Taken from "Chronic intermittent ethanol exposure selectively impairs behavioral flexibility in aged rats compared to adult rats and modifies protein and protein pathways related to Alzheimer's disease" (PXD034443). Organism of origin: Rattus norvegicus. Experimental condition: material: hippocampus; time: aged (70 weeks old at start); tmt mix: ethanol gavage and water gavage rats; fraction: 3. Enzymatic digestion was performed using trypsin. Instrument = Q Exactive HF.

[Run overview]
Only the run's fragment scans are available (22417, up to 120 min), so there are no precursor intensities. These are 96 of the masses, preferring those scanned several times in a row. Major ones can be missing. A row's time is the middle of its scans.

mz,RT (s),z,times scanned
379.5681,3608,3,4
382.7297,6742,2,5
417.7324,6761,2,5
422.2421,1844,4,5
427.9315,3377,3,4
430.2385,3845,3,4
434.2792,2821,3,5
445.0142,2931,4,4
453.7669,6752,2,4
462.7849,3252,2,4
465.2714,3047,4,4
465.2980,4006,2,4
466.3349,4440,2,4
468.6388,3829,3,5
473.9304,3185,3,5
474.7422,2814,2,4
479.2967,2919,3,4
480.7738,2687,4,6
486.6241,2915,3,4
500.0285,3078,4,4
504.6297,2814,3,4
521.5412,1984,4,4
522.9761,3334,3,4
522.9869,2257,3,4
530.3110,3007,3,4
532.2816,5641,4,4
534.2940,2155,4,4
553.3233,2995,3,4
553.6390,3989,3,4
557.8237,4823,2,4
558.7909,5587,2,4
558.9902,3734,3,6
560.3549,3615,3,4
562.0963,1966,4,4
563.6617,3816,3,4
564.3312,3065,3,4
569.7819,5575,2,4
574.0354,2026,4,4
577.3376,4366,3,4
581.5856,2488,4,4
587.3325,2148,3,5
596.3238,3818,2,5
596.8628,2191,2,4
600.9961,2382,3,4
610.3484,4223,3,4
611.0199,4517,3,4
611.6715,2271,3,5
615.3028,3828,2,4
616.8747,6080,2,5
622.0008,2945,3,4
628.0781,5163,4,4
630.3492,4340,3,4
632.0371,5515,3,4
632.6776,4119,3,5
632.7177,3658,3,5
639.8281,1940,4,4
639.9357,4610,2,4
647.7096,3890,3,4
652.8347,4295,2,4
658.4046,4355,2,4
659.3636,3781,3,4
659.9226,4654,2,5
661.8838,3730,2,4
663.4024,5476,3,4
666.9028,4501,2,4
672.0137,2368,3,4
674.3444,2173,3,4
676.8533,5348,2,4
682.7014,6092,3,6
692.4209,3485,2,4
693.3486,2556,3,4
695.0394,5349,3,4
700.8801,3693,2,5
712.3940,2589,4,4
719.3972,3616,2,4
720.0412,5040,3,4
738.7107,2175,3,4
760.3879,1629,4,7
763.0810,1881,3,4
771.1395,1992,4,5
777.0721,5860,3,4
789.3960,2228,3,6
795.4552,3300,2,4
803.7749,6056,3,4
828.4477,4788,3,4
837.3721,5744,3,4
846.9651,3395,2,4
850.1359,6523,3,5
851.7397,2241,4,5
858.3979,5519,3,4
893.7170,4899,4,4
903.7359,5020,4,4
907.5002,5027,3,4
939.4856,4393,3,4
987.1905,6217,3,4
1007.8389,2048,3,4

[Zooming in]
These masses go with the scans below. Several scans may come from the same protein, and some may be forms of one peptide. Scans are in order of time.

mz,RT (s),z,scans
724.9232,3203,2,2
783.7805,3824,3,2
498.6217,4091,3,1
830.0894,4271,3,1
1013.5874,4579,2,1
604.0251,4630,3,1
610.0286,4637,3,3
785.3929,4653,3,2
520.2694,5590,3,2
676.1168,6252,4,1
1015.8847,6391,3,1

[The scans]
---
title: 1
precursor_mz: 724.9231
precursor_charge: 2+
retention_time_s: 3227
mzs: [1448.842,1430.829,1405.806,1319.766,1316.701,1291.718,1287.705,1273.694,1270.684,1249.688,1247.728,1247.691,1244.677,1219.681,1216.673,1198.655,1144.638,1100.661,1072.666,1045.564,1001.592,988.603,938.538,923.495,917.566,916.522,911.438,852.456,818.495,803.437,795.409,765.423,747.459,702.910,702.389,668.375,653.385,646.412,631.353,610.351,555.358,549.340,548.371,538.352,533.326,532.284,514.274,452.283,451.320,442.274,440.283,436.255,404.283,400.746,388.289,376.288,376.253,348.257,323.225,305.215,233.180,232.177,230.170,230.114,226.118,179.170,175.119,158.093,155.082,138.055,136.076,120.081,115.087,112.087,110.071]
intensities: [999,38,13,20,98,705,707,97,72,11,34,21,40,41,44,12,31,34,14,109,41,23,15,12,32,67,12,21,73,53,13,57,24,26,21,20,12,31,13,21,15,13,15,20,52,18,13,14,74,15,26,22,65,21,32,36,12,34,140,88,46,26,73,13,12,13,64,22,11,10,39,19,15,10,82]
Ion assignments: y1 +R (175.119) | y5 (532.284) | y6 +V (631.353) | y7 +A (702.389) | y8 +T (803.437) | y9 +I (916.522) | y10 +E (1045.564) | b1 +[TMTpro]-V (404.283) | b2 +E (533.326) | b3 +I (646.412) | b4 +T (747.459) | b5 +A (818.495) | b6 +V (917.566) | b7 +A (988.603) | y1-NH3 (158.093) | y5-H2O (514.274) | a1 (376.288) | prec (1448.842) | imm R-NH3 (112.087) | intact tag (305.215)
Peptide call: [TMTpro]-VEITAVATQGR (prob. 0.90)

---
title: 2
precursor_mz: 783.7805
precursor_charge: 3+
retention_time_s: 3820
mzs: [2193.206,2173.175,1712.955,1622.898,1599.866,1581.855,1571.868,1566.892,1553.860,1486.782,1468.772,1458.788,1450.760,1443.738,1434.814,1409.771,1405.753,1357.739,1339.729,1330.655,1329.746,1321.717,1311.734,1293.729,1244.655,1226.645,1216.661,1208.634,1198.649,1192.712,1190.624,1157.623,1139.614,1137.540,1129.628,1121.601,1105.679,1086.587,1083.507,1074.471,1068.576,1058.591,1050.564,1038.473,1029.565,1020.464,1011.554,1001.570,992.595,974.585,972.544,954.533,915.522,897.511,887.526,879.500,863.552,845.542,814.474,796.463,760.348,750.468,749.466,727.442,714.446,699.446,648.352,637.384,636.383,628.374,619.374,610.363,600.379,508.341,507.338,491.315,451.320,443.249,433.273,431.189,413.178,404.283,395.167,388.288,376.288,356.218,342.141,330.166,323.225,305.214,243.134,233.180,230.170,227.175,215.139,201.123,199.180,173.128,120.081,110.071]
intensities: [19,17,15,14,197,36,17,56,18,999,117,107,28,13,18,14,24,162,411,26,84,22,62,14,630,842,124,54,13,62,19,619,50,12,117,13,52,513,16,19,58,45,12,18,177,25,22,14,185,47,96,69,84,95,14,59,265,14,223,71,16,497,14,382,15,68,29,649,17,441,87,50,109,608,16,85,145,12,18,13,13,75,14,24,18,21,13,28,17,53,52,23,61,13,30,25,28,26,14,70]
Ion assignments: y1 +K[TMTpro] (451.320) | y2 +G (508.341) | y3 +E (637.384) | y4 +L (750.468) | y5 +L (863.552) | y6 +E (992.595) | y7 +L (1105.679) | y8 +S (1192.712) | y12 (1434.814) | y14 +ST (1622.898) | b1 +[TMTpro]-V (404.283) | b2 +S (491.315) | b3 +H (628.374) | b4 +V (727.442) | b5 +S (814.474) | b6 +T (915.522) | b7 +G (972.544) | b8 +G (1029.565) | b9 +G (1086.587) | b10 +A (1157.623) | b11 +S (1244.655) | b12 +L (1357.739) | b13 +E (1486.782) | b14 +L (1599.866) | b15 +L (1712.955) | y3-H2O (619.374) | y5-H2O (845.542) | y6-H2O (974.585) | b3-H2O (610.363) | b5-H2O (796.463) | b6-H2O (897.511) | b7-H2O (954.533) | b8-H2O (1011.554) | b9-H2O (1068.576) | b10-H2O (1139.614) | b11-H2O (1226.645) | b12-H2O (1339.729) | b13-H2O (1468.772) | b14-H2O (1581.855) | a1 (376.288) | a3 (600.379) | a4 (699.446) | a6 (887.526) | a8 (1001.570) | a9 (1058.591) | a10 (1129.628) | a11 (1216.661) | a12 (1329.746) | a13 (1458.788) | a14 (1571.868) | SL-CO internal (173.128) | LL-CO internal (199.180) | SL internal (201.123) | LE-CO internal (215.139) | LL internal (227.175) | LE internal (243.134) | SLE internal (330.166) | LEL internal (356.218) | SLEL internal (443.249) | imm H (110.071) | intact tag (305.214)
Peptide call: [TMTpro]-VSHVSTGGGASLELLEGK[TMTpro] (prob. 0.99)

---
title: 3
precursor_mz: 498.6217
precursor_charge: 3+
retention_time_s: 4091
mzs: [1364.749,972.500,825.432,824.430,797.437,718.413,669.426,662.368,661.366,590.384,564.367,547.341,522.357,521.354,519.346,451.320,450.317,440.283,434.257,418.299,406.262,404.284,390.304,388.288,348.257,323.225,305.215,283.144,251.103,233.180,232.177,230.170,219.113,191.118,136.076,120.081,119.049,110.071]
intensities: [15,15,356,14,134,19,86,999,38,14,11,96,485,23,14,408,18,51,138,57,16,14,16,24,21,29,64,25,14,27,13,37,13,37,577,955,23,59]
Ion assignments: y1 +K[TMTpro] (451.320) | y2 +A (522.357) | y3 +F (669.426) | b1 +[TMTpro]-E (434.257) | b2 +L (547.341) | b3 +N[Deamidated] (662.368) | b4 +Y (825.432) | b5 +F (972.500) | a1 (406.262) | a2 (519.346) | a4 (797.437) | FA-CO internal (191.118) | FA internal (219.113) | imm F (120.081) | imm Y (136.076) | intact tag (305.215)
Peptide call: [TMTpro]-ELN[Deamidated]YFAK[TMTpro] (prob. 0.99)

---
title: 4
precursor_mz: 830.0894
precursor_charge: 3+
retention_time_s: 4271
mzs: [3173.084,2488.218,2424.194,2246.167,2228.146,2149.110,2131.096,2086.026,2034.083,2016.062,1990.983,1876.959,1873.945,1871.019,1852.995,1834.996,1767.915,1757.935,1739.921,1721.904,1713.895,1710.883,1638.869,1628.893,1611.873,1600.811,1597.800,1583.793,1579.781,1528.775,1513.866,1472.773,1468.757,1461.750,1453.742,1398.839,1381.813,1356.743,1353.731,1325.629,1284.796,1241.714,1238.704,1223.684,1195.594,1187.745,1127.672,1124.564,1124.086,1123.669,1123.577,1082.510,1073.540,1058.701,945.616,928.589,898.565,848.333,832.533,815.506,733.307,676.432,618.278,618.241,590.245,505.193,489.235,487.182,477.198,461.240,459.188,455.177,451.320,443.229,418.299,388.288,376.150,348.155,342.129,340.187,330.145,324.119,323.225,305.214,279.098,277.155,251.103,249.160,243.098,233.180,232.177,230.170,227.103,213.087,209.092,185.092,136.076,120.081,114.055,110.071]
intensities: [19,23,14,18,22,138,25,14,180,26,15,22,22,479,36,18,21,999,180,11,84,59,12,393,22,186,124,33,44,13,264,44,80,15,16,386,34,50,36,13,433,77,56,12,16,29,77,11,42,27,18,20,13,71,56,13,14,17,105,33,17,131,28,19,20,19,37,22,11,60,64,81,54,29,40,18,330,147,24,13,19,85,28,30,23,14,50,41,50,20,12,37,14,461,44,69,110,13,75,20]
Ion assignments: y1 +K[TMTpro] (451.320) | y3 +PQ (676.432) | y4 +R (832.533) | y5 +I (945.616) | y6 +L (1058.701) | y7 +E (1187.745) | y8 +P (1284.796) | y9 +N (1398.839) | y10 +D (1513.866) | y11 +D (1628.893) | y12 +E (1757.935) | y13 +I (1871.019) | y14 +Y (2034.083) | y15 +D (2149.110) | y16 +P (2246.167) | y16^2 (1123.577) | b1 +[Acetyl]-A (114.055) | b2 +E (243.098) | b4 +PD (455.177) | b5 +Y (618.241) | y4-NH3 (815.506) | y5-NH3 (928.589) | y9-NH3 (1381.813) | y11-NH3 (1611.873) | y12-H2O (1739.921) | y13-H2O (1852.995) | y14-H2O (2016.062) | y15-H2O (2131.096) | y16-H2O (2228.146) | a5 (590.245) | PD-CO internal (185.092) | EP-H2O internal (209.092) | PD internal (213.087) | EP internal (227.103) | YI-CO internal (249.160) | DY-CO internal (251.103) | YI internal (277.155) | DY internal (279.098) | EPD-H2O internal (324.119) | PEL internal (340.187) | EPD internal (342.129) | PDY internal (376.150) | PDYI internal (489.235) | EPDY internal (505.193) | PDYIE internal (618.278) | PDYIED internal (733.307) | imm Y (136.076) | intact tag (305.214) | y16^2 iso1 (1124.086)
Peptide call: [Acetyl]-AEPDYIEDDNPELIRPQK[TMTpro] (prob. 0.99)

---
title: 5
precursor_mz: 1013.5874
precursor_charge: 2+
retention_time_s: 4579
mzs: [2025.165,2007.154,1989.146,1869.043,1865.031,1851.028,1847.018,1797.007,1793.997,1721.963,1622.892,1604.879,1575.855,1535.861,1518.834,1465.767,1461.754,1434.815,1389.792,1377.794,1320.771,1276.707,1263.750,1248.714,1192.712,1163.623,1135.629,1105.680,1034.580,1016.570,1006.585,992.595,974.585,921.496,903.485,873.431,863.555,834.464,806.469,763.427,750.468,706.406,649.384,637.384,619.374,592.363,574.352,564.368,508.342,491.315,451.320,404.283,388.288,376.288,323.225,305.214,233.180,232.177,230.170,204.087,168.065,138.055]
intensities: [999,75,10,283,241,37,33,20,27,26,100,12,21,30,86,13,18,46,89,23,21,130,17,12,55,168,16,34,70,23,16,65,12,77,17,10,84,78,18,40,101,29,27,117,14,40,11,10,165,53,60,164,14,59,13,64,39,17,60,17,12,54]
Compared with scan 2, the neutral mass is about 323.16 Da lighter. Recurring here: that scan's y3, y4, y5, y6, y7, y8, y12 and y14. Shifted by that mass: scan 2's b6 to 592.363 (b3 here), b7 to 649.384 (b4 here), b8 to 706.406 (b5 here), b9 to 763.427 (b6 here), b10 to 834.464 (b7 here).
Ion assignments: y1 +K[TMTpro] (451.320) | y2 +G (508.342) | y3 +E (637.384) | y4 +L (750.468) | y5 +L (863.555) | y6 +E (992.595) | y7 +L (1105.680) | y8 +S (1192.712) | y9 +A (1263.750) | y10 +G (1320.771) | y11 +G (1377.794) | y12 +G (1434.815) | y13 +T (1535.861) | y14 +S (1622.892) | b1 +[TMTpro]-V (404.283) | b2 +S (491.315) | b3 +T (592.363) | b4 +G (649.384) | b5 +G (706.406) | b6 +G (763.427) | b7 +A (834.464) | b8 +S (921.496) | b9 +L (1034.580) | b10 +E (1163.623) | b11 +L (1276.707) | b12 +L (1389.792) | b13 +E (1518.834) | b14 +G (1575.855) | y3-H2O (619.374) | y6-H2O (974.585) | y14-H2O (1604.879) | b3-H2O (574.352) | b8-H2O (903.485) | b9-H2O (1016.570) | a1 (376.288) | a3 (564.368) | a7 (806.469) | a9 (1006.585) | a10 (1135.629) | a11 (1248.714) | intact tag (305.214)
Peptide call: [TMTpro]-VSTGGGASLELLEGK[TMTpro] (prob. 0.99)

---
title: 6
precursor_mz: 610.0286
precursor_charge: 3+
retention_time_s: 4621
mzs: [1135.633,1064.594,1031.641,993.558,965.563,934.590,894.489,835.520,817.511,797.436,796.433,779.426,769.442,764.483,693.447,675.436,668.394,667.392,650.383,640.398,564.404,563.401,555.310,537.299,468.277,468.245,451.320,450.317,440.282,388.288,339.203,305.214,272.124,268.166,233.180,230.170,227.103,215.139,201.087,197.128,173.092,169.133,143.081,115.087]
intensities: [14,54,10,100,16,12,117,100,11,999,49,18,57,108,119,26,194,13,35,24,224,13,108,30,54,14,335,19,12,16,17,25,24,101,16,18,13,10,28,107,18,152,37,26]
Ion assignments: y1 +K[TMTpro] (451.320) | y2 +L (564.404) | y3 +E (693.447) | y4 +A (764.483) | y5 +A (835.520) | y6 +V (934.590) | y7 +P (1031.641) | b1 +[TMTpro]-Y (468.277) | b2 +S (555.310) | b3 +L (668.394) | b4 +E (797.436) | b5 +P (894.489) | b6 +V (993.558) | b7 +A (1064.594) | b8 +A (1135.633) | y3-H2O (675.436) | y5-H2O (817.511) | b2-H2O (537.299) | b3-H2O (650.383) | b4-H2O (779.426) | a1 (440.282) | a3 (640.398) | a4 (769.442) | a6 (965.563) | AA-CO internal (115.087) | AA internal (143.081) | PV-CO internal (169.133) | AE-CO internal (173.092) | PV internal (197.128) | AE internal (201.087) | EP internal (227.103) | PVA internal (268.166) | AAE internal (272.124) | PVAA internal (339.203) | PVAAE internal (468.245) | intact tag (305.214)
Peptide call: [TMTpro]-YSLEPVAAELK[TMTpro] (prob. 0.99)

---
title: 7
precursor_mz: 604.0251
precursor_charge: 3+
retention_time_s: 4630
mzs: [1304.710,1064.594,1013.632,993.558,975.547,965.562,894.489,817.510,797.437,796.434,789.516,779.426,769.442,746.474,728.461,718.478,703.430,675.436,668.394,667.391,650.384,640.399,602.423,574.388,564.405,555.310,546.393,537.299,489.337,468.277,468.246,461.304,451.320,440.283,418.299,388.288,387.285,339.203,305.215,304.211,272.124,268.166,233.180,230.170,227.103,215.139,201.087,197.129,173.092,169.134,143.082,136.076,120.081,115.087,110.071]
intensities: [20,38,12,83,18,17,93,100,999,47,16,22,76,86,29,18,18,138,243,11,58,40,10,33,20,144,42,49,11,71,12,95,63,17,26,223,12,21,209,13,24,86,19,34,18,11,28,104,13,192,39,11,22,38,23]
Against scan 6, this peptide measures about 18.01 Da lighter. The peaks in common include scan 6's b2, b3, b4, b5, b6, b7, y1 and y2. Moved by the same mass: that scan's y3 to 675.436, y4 to 746.474, y5 to 817.510, y7 to 1013.632.
Ion assignments: y1 +K[TMTpro] (451.320) | y2 +L (564.405) | y3 +E[Dehydrated] (675.436) | y4 +A (746.474) | y5 +A (817.510) | y7 +PV (1013.632) | b1 +[TMTpro]-Y (468.277) | b2 +S (555.310) | b3 +L (668.394) | b4 +E (797.437) | b5 +P (894.489) | b6 +V (993.558) | b7 +A (1064.594) | y2-H2O (546.393) | y4-H2O (728.461) | b2-H2O (537.299) | b3-H2O (650.384) | b4-H2O (779.426) | b6-H2O (975.547) | a1 (440.283) | a3 (640.399) | a4 (769.442) | a6 (965.562) | AA-CO internal (115.087) | AA internal (143.082) | PV-CO internal (169.134) | PV internal (197.129) | EP internal (227.103) | PVA internal (268.166) | PVAA internal (339.203) | imm Y (136.076) | intact tag (305.215)
Peptide call: [TMTpro]-YSLEPVAAE[Dehydrated]LK[TMTpro] (prob. 0.85)

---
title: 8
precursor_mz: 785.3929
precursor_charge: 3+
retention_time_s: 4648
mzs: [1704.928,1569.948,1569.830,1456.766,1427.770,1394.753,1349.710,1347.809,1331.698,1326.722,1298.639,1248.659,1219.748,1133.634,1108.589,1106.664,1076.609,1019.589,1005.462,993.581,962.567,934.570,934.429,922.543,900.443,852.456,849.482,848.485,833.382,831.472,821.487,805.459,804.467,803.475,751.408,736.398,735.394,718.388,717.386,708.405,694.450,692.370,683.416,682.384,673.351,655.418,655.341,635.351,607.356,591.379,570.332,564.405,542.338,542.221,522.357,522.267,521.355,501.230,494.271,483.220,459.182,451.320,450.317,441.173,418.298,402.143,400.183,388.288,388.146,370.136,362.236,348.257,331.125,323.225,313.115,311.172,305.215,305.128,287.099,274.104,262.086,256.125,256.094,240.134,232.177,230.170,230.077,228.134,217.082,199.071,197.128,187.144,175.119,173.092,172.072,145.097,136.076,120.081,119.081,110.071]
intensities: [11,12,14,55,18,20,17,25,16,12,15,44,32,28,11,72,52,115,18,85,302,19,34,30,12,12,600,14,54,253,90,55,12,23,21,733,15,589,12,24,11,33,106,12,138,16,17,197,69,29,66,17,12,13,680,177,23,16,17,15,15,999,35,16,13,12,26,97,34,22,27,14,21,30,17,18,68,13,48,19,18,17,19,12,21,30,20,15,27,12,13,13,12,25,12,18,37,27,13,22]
Ion assignments: y1 +K[TMTpro] (451.320) | y2 +A (522.357) | y3 +C[Trioxidation] (673.351) | y4 +C[Carbamidomethyl] (833.382) | y5 +T (934.429) | y6 +A (1005.462) | b1 +[TMTpro]-G (362.236) | b2 +C[Carbamidomethyl] (522.267) | b3 +I (635.351) | b4 +T (736.398) | b5 +I (849.482) | b6 +I (962.567) | b7 +G (1019.589) | b8 +G (1076.609) | b9 +G (1133.634) | b10 +D (1248.659) | b11 +T (1349.710) | y3-H2O (655.341) | b4-H2O (718.388) | b5-H2O (831.472) | b11-H2O (1331.698) | a2 (494.271) | a3 (607.356) | a4 (708.405) | a5 (821.487) | a6 (934.570) | TA-CO internal (145.097) | GGG internal (172.072) | TA internal (173.092) | DT-H2O internal (199.071) | DT internal (217.082) | IGG internal (228.134) | GGD internal (230.077) | GDT-H2O internal (256.094) | TC[Carbamidomethyl] internal (262.086) | GDT internal (274.104) | GGGD internal (287.099) | GGDT internal (331.125) | intact tag (305.215)
Peptide call: [TMTpro]-GC[Carbamidomethyl]ITIIGGGDTATC[Carbamidomethyl]C[Trioxidation]AK[TMTpro] (prob. 0.90)

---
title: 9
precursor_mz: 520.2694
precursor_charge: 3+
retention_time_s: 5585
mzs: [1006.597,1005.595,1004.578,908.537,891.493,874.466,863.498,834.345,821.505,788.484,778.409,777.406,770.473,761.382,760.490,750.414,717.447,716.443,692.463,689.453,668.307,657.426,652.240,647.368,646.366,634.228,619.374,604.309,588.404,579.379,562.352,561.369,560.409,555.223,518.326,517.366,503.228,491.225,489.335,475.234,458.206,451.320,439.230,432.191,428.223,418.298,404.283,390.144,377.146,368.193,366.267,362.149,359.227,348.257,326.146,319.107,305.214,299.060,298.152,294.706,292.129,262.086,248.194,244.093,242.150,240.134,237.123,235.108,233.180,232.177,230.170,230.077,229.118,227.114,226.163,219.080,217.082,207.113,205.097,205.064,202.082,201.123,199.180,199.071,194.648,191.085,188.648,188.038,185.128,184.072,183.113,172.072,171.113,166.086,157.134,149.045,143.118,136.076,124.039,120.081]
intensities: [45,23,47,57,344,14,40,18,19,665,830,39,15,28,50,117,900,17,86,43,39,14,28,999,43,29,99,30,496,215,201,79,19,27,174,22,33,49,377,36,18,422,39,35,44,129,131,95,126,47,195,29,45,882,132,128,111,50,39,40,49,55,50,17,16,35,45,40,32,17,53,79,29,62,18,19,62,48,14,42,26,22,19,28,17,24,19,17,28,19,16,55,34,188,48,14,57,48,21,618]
Ion assignments: y1 +F (166.086) | y2 +A (237.123) | y6 (555.223) | y7 +I (668.307) | b1 +[TMTpro]-V (404.283) | b2 +N (518.326) | b3 +E (647.368) | b4 +M (778.409) | b5 +I (891.493) | b6 +I (1004.578) | y6-CH4SO (491.225) | y7-CH4SO (604.309) | b4-NH3 (761.382) | b5-NH3 (874.466) | a3 (619.374) | a4 (750.414) | a5 (863.498) | GGG internal (172.072) | GGM[Oxidation] internal (262.086) | GGGM[Oxidation] internal (319.107) | imm F (120.081) | intact tag (305.214)
Peptide call: [TMTpro]-VNEMIIGGGM[Oxidation]AF (prob. 0.99)

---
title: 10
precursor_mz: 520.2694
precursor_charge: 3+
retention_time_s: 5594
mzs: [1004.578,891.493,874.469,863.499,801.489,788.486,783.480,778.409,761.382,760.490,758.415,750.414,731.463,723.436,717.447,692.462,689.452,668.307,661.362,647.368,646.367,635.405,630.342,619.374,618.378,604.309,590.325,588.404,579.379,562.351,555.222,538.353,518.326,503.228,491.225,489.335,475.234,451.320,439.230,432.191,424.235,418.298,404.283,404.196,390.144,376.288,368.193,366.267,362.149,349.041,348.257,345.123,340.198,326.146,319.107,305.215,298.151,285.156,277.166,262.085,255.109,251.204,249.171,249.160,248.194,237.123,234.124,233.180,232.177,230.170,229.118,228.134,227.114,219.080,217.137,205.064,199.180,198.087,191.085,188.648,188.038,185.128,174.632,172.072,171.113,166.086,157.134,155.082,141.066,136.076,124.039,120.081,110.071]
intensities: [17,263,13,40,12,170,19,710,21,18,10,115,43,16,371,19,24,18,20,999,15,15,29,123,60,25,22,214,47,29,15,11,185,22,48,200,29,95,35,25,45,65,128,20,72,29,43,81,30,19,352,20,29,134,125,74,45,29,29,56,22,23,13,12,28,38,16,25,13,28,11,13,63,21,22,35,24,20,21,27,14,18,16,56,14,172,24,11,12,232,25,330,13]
The same precursor as scan 9 and at about the same time. Recurring here: that scan's b3, b4, b5, b6, y1, y2, y6 and y7.
Ion assignments: y1 +F (166.086) | y2 +A (237.123) | y6 (555.222) | y7 +I (668.307) | b1 +[TMTpro]-V (404.283) | b2 +N (518.326) | b3 +E (647.368) | b4 +M (778.409) | b5 +I (891.493) | b6 +I (1004.578) | y6-CH4SO (491.225) | y7-CH4SO (604.309) | b3-NH3 (630.342) | b4-NH3 (761.382) | b5-NH3 (874.469) | a1 (376.288) | a3 (619.374) | a4 (750.414) | a5 (863.499) | IG internal (171.113) | GGG internal (172.072) | M[Oxidation]A-CO internal (191.085) | GM[Oxidation] internal (205.064) | M[Oxidation]A internal (219.080) | IGG internal (228.134) | GGM[Oxidation] internal (262.085) | IGGG internal (285.156) | GGGM[Oxidation] internal (319.107) | imm F (120.081) | intact tag (305.215)
Peptide call: [TMTpro]-VNEMIIGGGM[Oxidation]AF (prob. 0.99)

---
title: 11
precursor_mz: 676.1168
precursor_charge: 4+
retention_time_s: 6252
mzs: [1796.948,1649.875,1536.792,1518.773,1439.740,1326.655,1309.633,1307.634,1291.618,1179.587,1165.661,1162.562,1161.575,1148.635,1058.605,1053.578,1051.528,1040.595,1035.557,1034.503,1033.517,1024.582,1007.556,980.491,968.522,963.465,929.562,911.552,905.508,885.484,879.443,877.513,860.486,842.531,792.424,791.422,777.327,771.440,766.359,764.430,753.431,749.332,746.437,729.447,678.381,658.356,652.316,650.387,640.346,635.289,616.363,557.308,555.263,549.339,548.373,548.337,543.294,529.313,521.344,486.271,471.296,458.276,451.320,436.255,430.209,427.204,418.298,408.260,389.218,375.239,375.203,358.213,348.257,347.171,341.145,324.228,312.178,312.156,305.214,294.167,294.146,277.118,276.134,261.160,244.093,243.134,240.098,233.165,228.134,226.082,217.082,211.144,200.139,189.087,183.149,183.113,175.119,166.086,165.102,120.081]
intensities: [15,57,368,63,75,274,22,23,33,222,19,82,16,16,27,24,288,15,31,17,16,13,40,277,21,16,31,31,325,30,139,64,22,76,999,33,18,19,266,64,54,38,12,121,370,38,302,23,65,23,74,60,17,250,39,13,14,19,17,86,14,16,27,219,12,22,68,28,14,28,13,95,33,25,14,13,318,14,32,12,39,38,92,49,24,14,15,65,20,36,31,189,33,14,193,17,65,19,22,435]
Ion assignments: y1 +R (175.119) | y2 +H (312.178) | y3 +D (427.204) | y4 +Q (555.263) | y5 +P (652.316) | y6 +N (766.359) | y7 +I (879.443) | y8 +T (980.491) | y9 +A (1051.528) | y10 +Q (1179.587) | y11 +F (1326.655) | y12 +L (1439.740) | y13 +P (1536.792) | y14 +L (1649.875) | y15 +F (1796.948) | b1 +[TMTpro]-M (436.255) | b2 +L (549.339) | b3 +E (678.381) | b4 +N (792.424) | b5 +I (905.508) | b7 +FL (1165.661) | y2-H2O (294.167) | y5-NH3 (635.289) | y6-NH3 (749.332) | y8-NH3 (963.465) | y9-H2O (1033.517) | y9-NH3 (1034.503) | y10-H2O (1161.575) | y10-NH3 (1162.562) | y11-NH3 (1309.633) | y13-H2O (1518.773) | b6-NH3 (1035.557) | b7-NH3 (1148.635) | a1 (408.260) | a2 (521.344) | a3 (650.387) | a4 (764.430) | a5 (877.513) | LP-CO internal (183.149) | NI-CO internal (200.139) | LP internal (211.144) | EN-H2O internal (226.082) | NI internal (228.134) | IF-CO internal (233.165) | LE internal (243.134) | EN internal (244.093) | IF internal (261.160) | FQ internal (276.134) | LPL internal (324.228) | PQD internal (341.145) | FQA internal (347.171) | FLP internal (358.213) | NIF internal (375.203) | LFQ internal (389.218) | IFLP internal (471.296) | PLFQ internal (486.271) | PLFQA internal (557.308) | PLFQAT internal (658.356) | imm F (120.081) | intact tag (305.214)
Peptide call: [TMTpro]-MLENIFLPLFQATINPQDHR (prob. 0.99)

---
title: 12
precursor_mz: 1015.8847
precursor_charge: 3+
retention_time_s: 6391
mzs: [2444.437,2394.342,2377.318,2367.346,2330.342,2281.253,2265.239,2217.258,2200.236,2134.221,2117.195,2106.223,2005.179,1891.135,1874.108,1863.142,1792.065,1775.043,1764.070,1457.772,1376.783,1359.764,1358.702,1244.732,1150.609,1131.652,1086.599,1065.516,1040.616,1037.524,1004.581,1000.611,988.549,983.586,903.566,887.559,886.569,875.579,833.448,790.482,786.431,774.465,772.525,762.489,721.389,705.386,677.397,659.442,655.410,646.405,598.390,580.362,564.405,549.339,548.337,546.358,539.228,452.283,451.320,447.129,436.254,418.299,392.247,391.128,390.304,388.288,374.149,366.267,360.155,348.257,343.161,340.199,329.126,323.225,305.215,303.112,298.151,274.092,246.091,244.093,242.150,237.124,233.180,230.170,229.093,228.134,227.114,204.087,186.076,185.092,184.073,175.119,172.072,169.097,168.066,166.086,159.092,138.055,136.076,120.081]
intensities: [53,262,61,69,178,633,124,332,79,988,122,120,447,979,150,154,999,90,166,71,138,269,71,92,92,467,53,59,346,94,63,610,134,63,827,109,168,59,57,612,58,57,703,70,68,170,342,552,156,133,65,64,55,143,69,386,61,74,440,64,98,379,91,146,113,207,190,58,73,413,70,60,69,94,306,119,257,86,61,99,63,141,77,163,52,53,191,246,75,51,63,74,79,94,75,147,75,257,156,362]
Compared with scan 9, this peptide measures about 1486.85 Da heavier. Recurring here: scan 9's y1 and y2. Moved by the same mass: that scan's b1 to 1891.135 (b11 here), b2 to 2005.179 (b12 here), b3 to 2134.221 (b13 here).
Ion assignments: y1 +F (166.086) | y2 +A (237.124) | y6 (539.228) | b1 +[TMTpro]-I (418.299) | b2 +Q (546.358) | b3 +L (659.442) | b4 +I (772.525) | b5 +N (886.569) | b6 +N (1000.611) | b7 +M (1131.652) | b8 +L (1244.732) | b9 +D (1359.764) | b10 +K[TMTpro] (1792.065) | b11 +V (1891.135) | b12 +N (2005.179) | b13 +E (2134.221) | b14 +M[Oxidation] (2281.253) | b15 +I (2394.342) | b6-NH3 (983.586) | b10-NH3 (1775.043) | b11-NH3 (1874.108) | b13-NH3 (2117.195) | b14-CH4SO (2217.258) | b15-CH4SO (2330.342) | b15-NH3 (2377.318) | a1 (390.304) | a10 (1764.070) | a11 (1863.142) | a13 (2106.223) | GGG internal (172.072) | IN internal (228.134) | NN internal (229.093) | QL internal (242.150) | NE internal (244.093) | NM internal (246.091) | GGGM internal (303.112) | VNE internal (343.161) | NEM[Oxidation] internal (391.128) | DK[TMTpro] internal (548.337) | imm F (120.081) | intact tag (305.215)
Peptide call: [TMTpro]-IQLINNMLDK[TMTpro]VNEM[Oxidation]IIGGGMAF (prob. 0.90); alternatively [TMTpro]-IQLINNMLDK[TMTpro]VNEMIIGGGM[Oxidation]AF (prob. 0.10)
Too few site-determining ions to place the modification firmly.

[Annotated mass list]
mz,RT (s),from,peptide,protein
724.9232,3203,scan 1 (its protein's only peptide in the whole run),[TMTpro]-VEITAVATQGR,Cntnap5a (or a close relative) (rests on one peptide)
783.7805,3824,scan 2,[TMTpro]-VSHVSTGGGASLELLEGK[TMTpro],Pgk1
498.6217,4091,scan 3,[TMTpro]-ELN[Deamidated]YFAK[TMTpro],Pgk1
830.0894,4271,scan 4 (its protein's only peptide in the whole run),[Acetyl]-AEPDYIEDDNPELIRPQK[TMTpro],Fam107b (rests on one peptide)
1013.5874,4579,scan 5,[TMTpro]-VSTGGGASLELLEGK[TMTpro],Pgk1
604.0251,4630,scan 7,[TMTpro]-YSLEPVAAE[Dehydrated]LK[TMTpro],Pgk1
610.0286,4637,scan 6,[TMTpro]-YSLEPVAAELK[TMTpro],Pgk1
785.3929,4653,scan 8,[TMTpro]-GC[Carbamidomethyl]ITIIGGGDTATC[Carbamidomethyl]C[Trioxidation]AK[TMTpro],Pgk1
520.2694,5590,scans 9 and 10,[TMTpro]-VNEMIIGGGM[Oxidation]AF,Pgk1
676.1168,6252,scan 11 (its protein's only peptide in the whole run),[TMTpro]-MLENIFLPLFQATINPQDHR,Ampd3 (rests on one peptide)
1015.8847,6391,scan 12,[TMTpro]-IQLINNMLDK[TMTpro]VNEM[Oxidation]IIGGGMAF (site uncertain),Pgk1

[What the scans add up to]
- Scans 2, 3, 5, 6, 7, 8, 9, 10 and 12: 7 peptides of Phosphoglycerate kinase 1 (Pgk1, P16617). These scans cover residues 76-86, 193-199, 221-242, 366-382 and 389-406 of its 417 residues.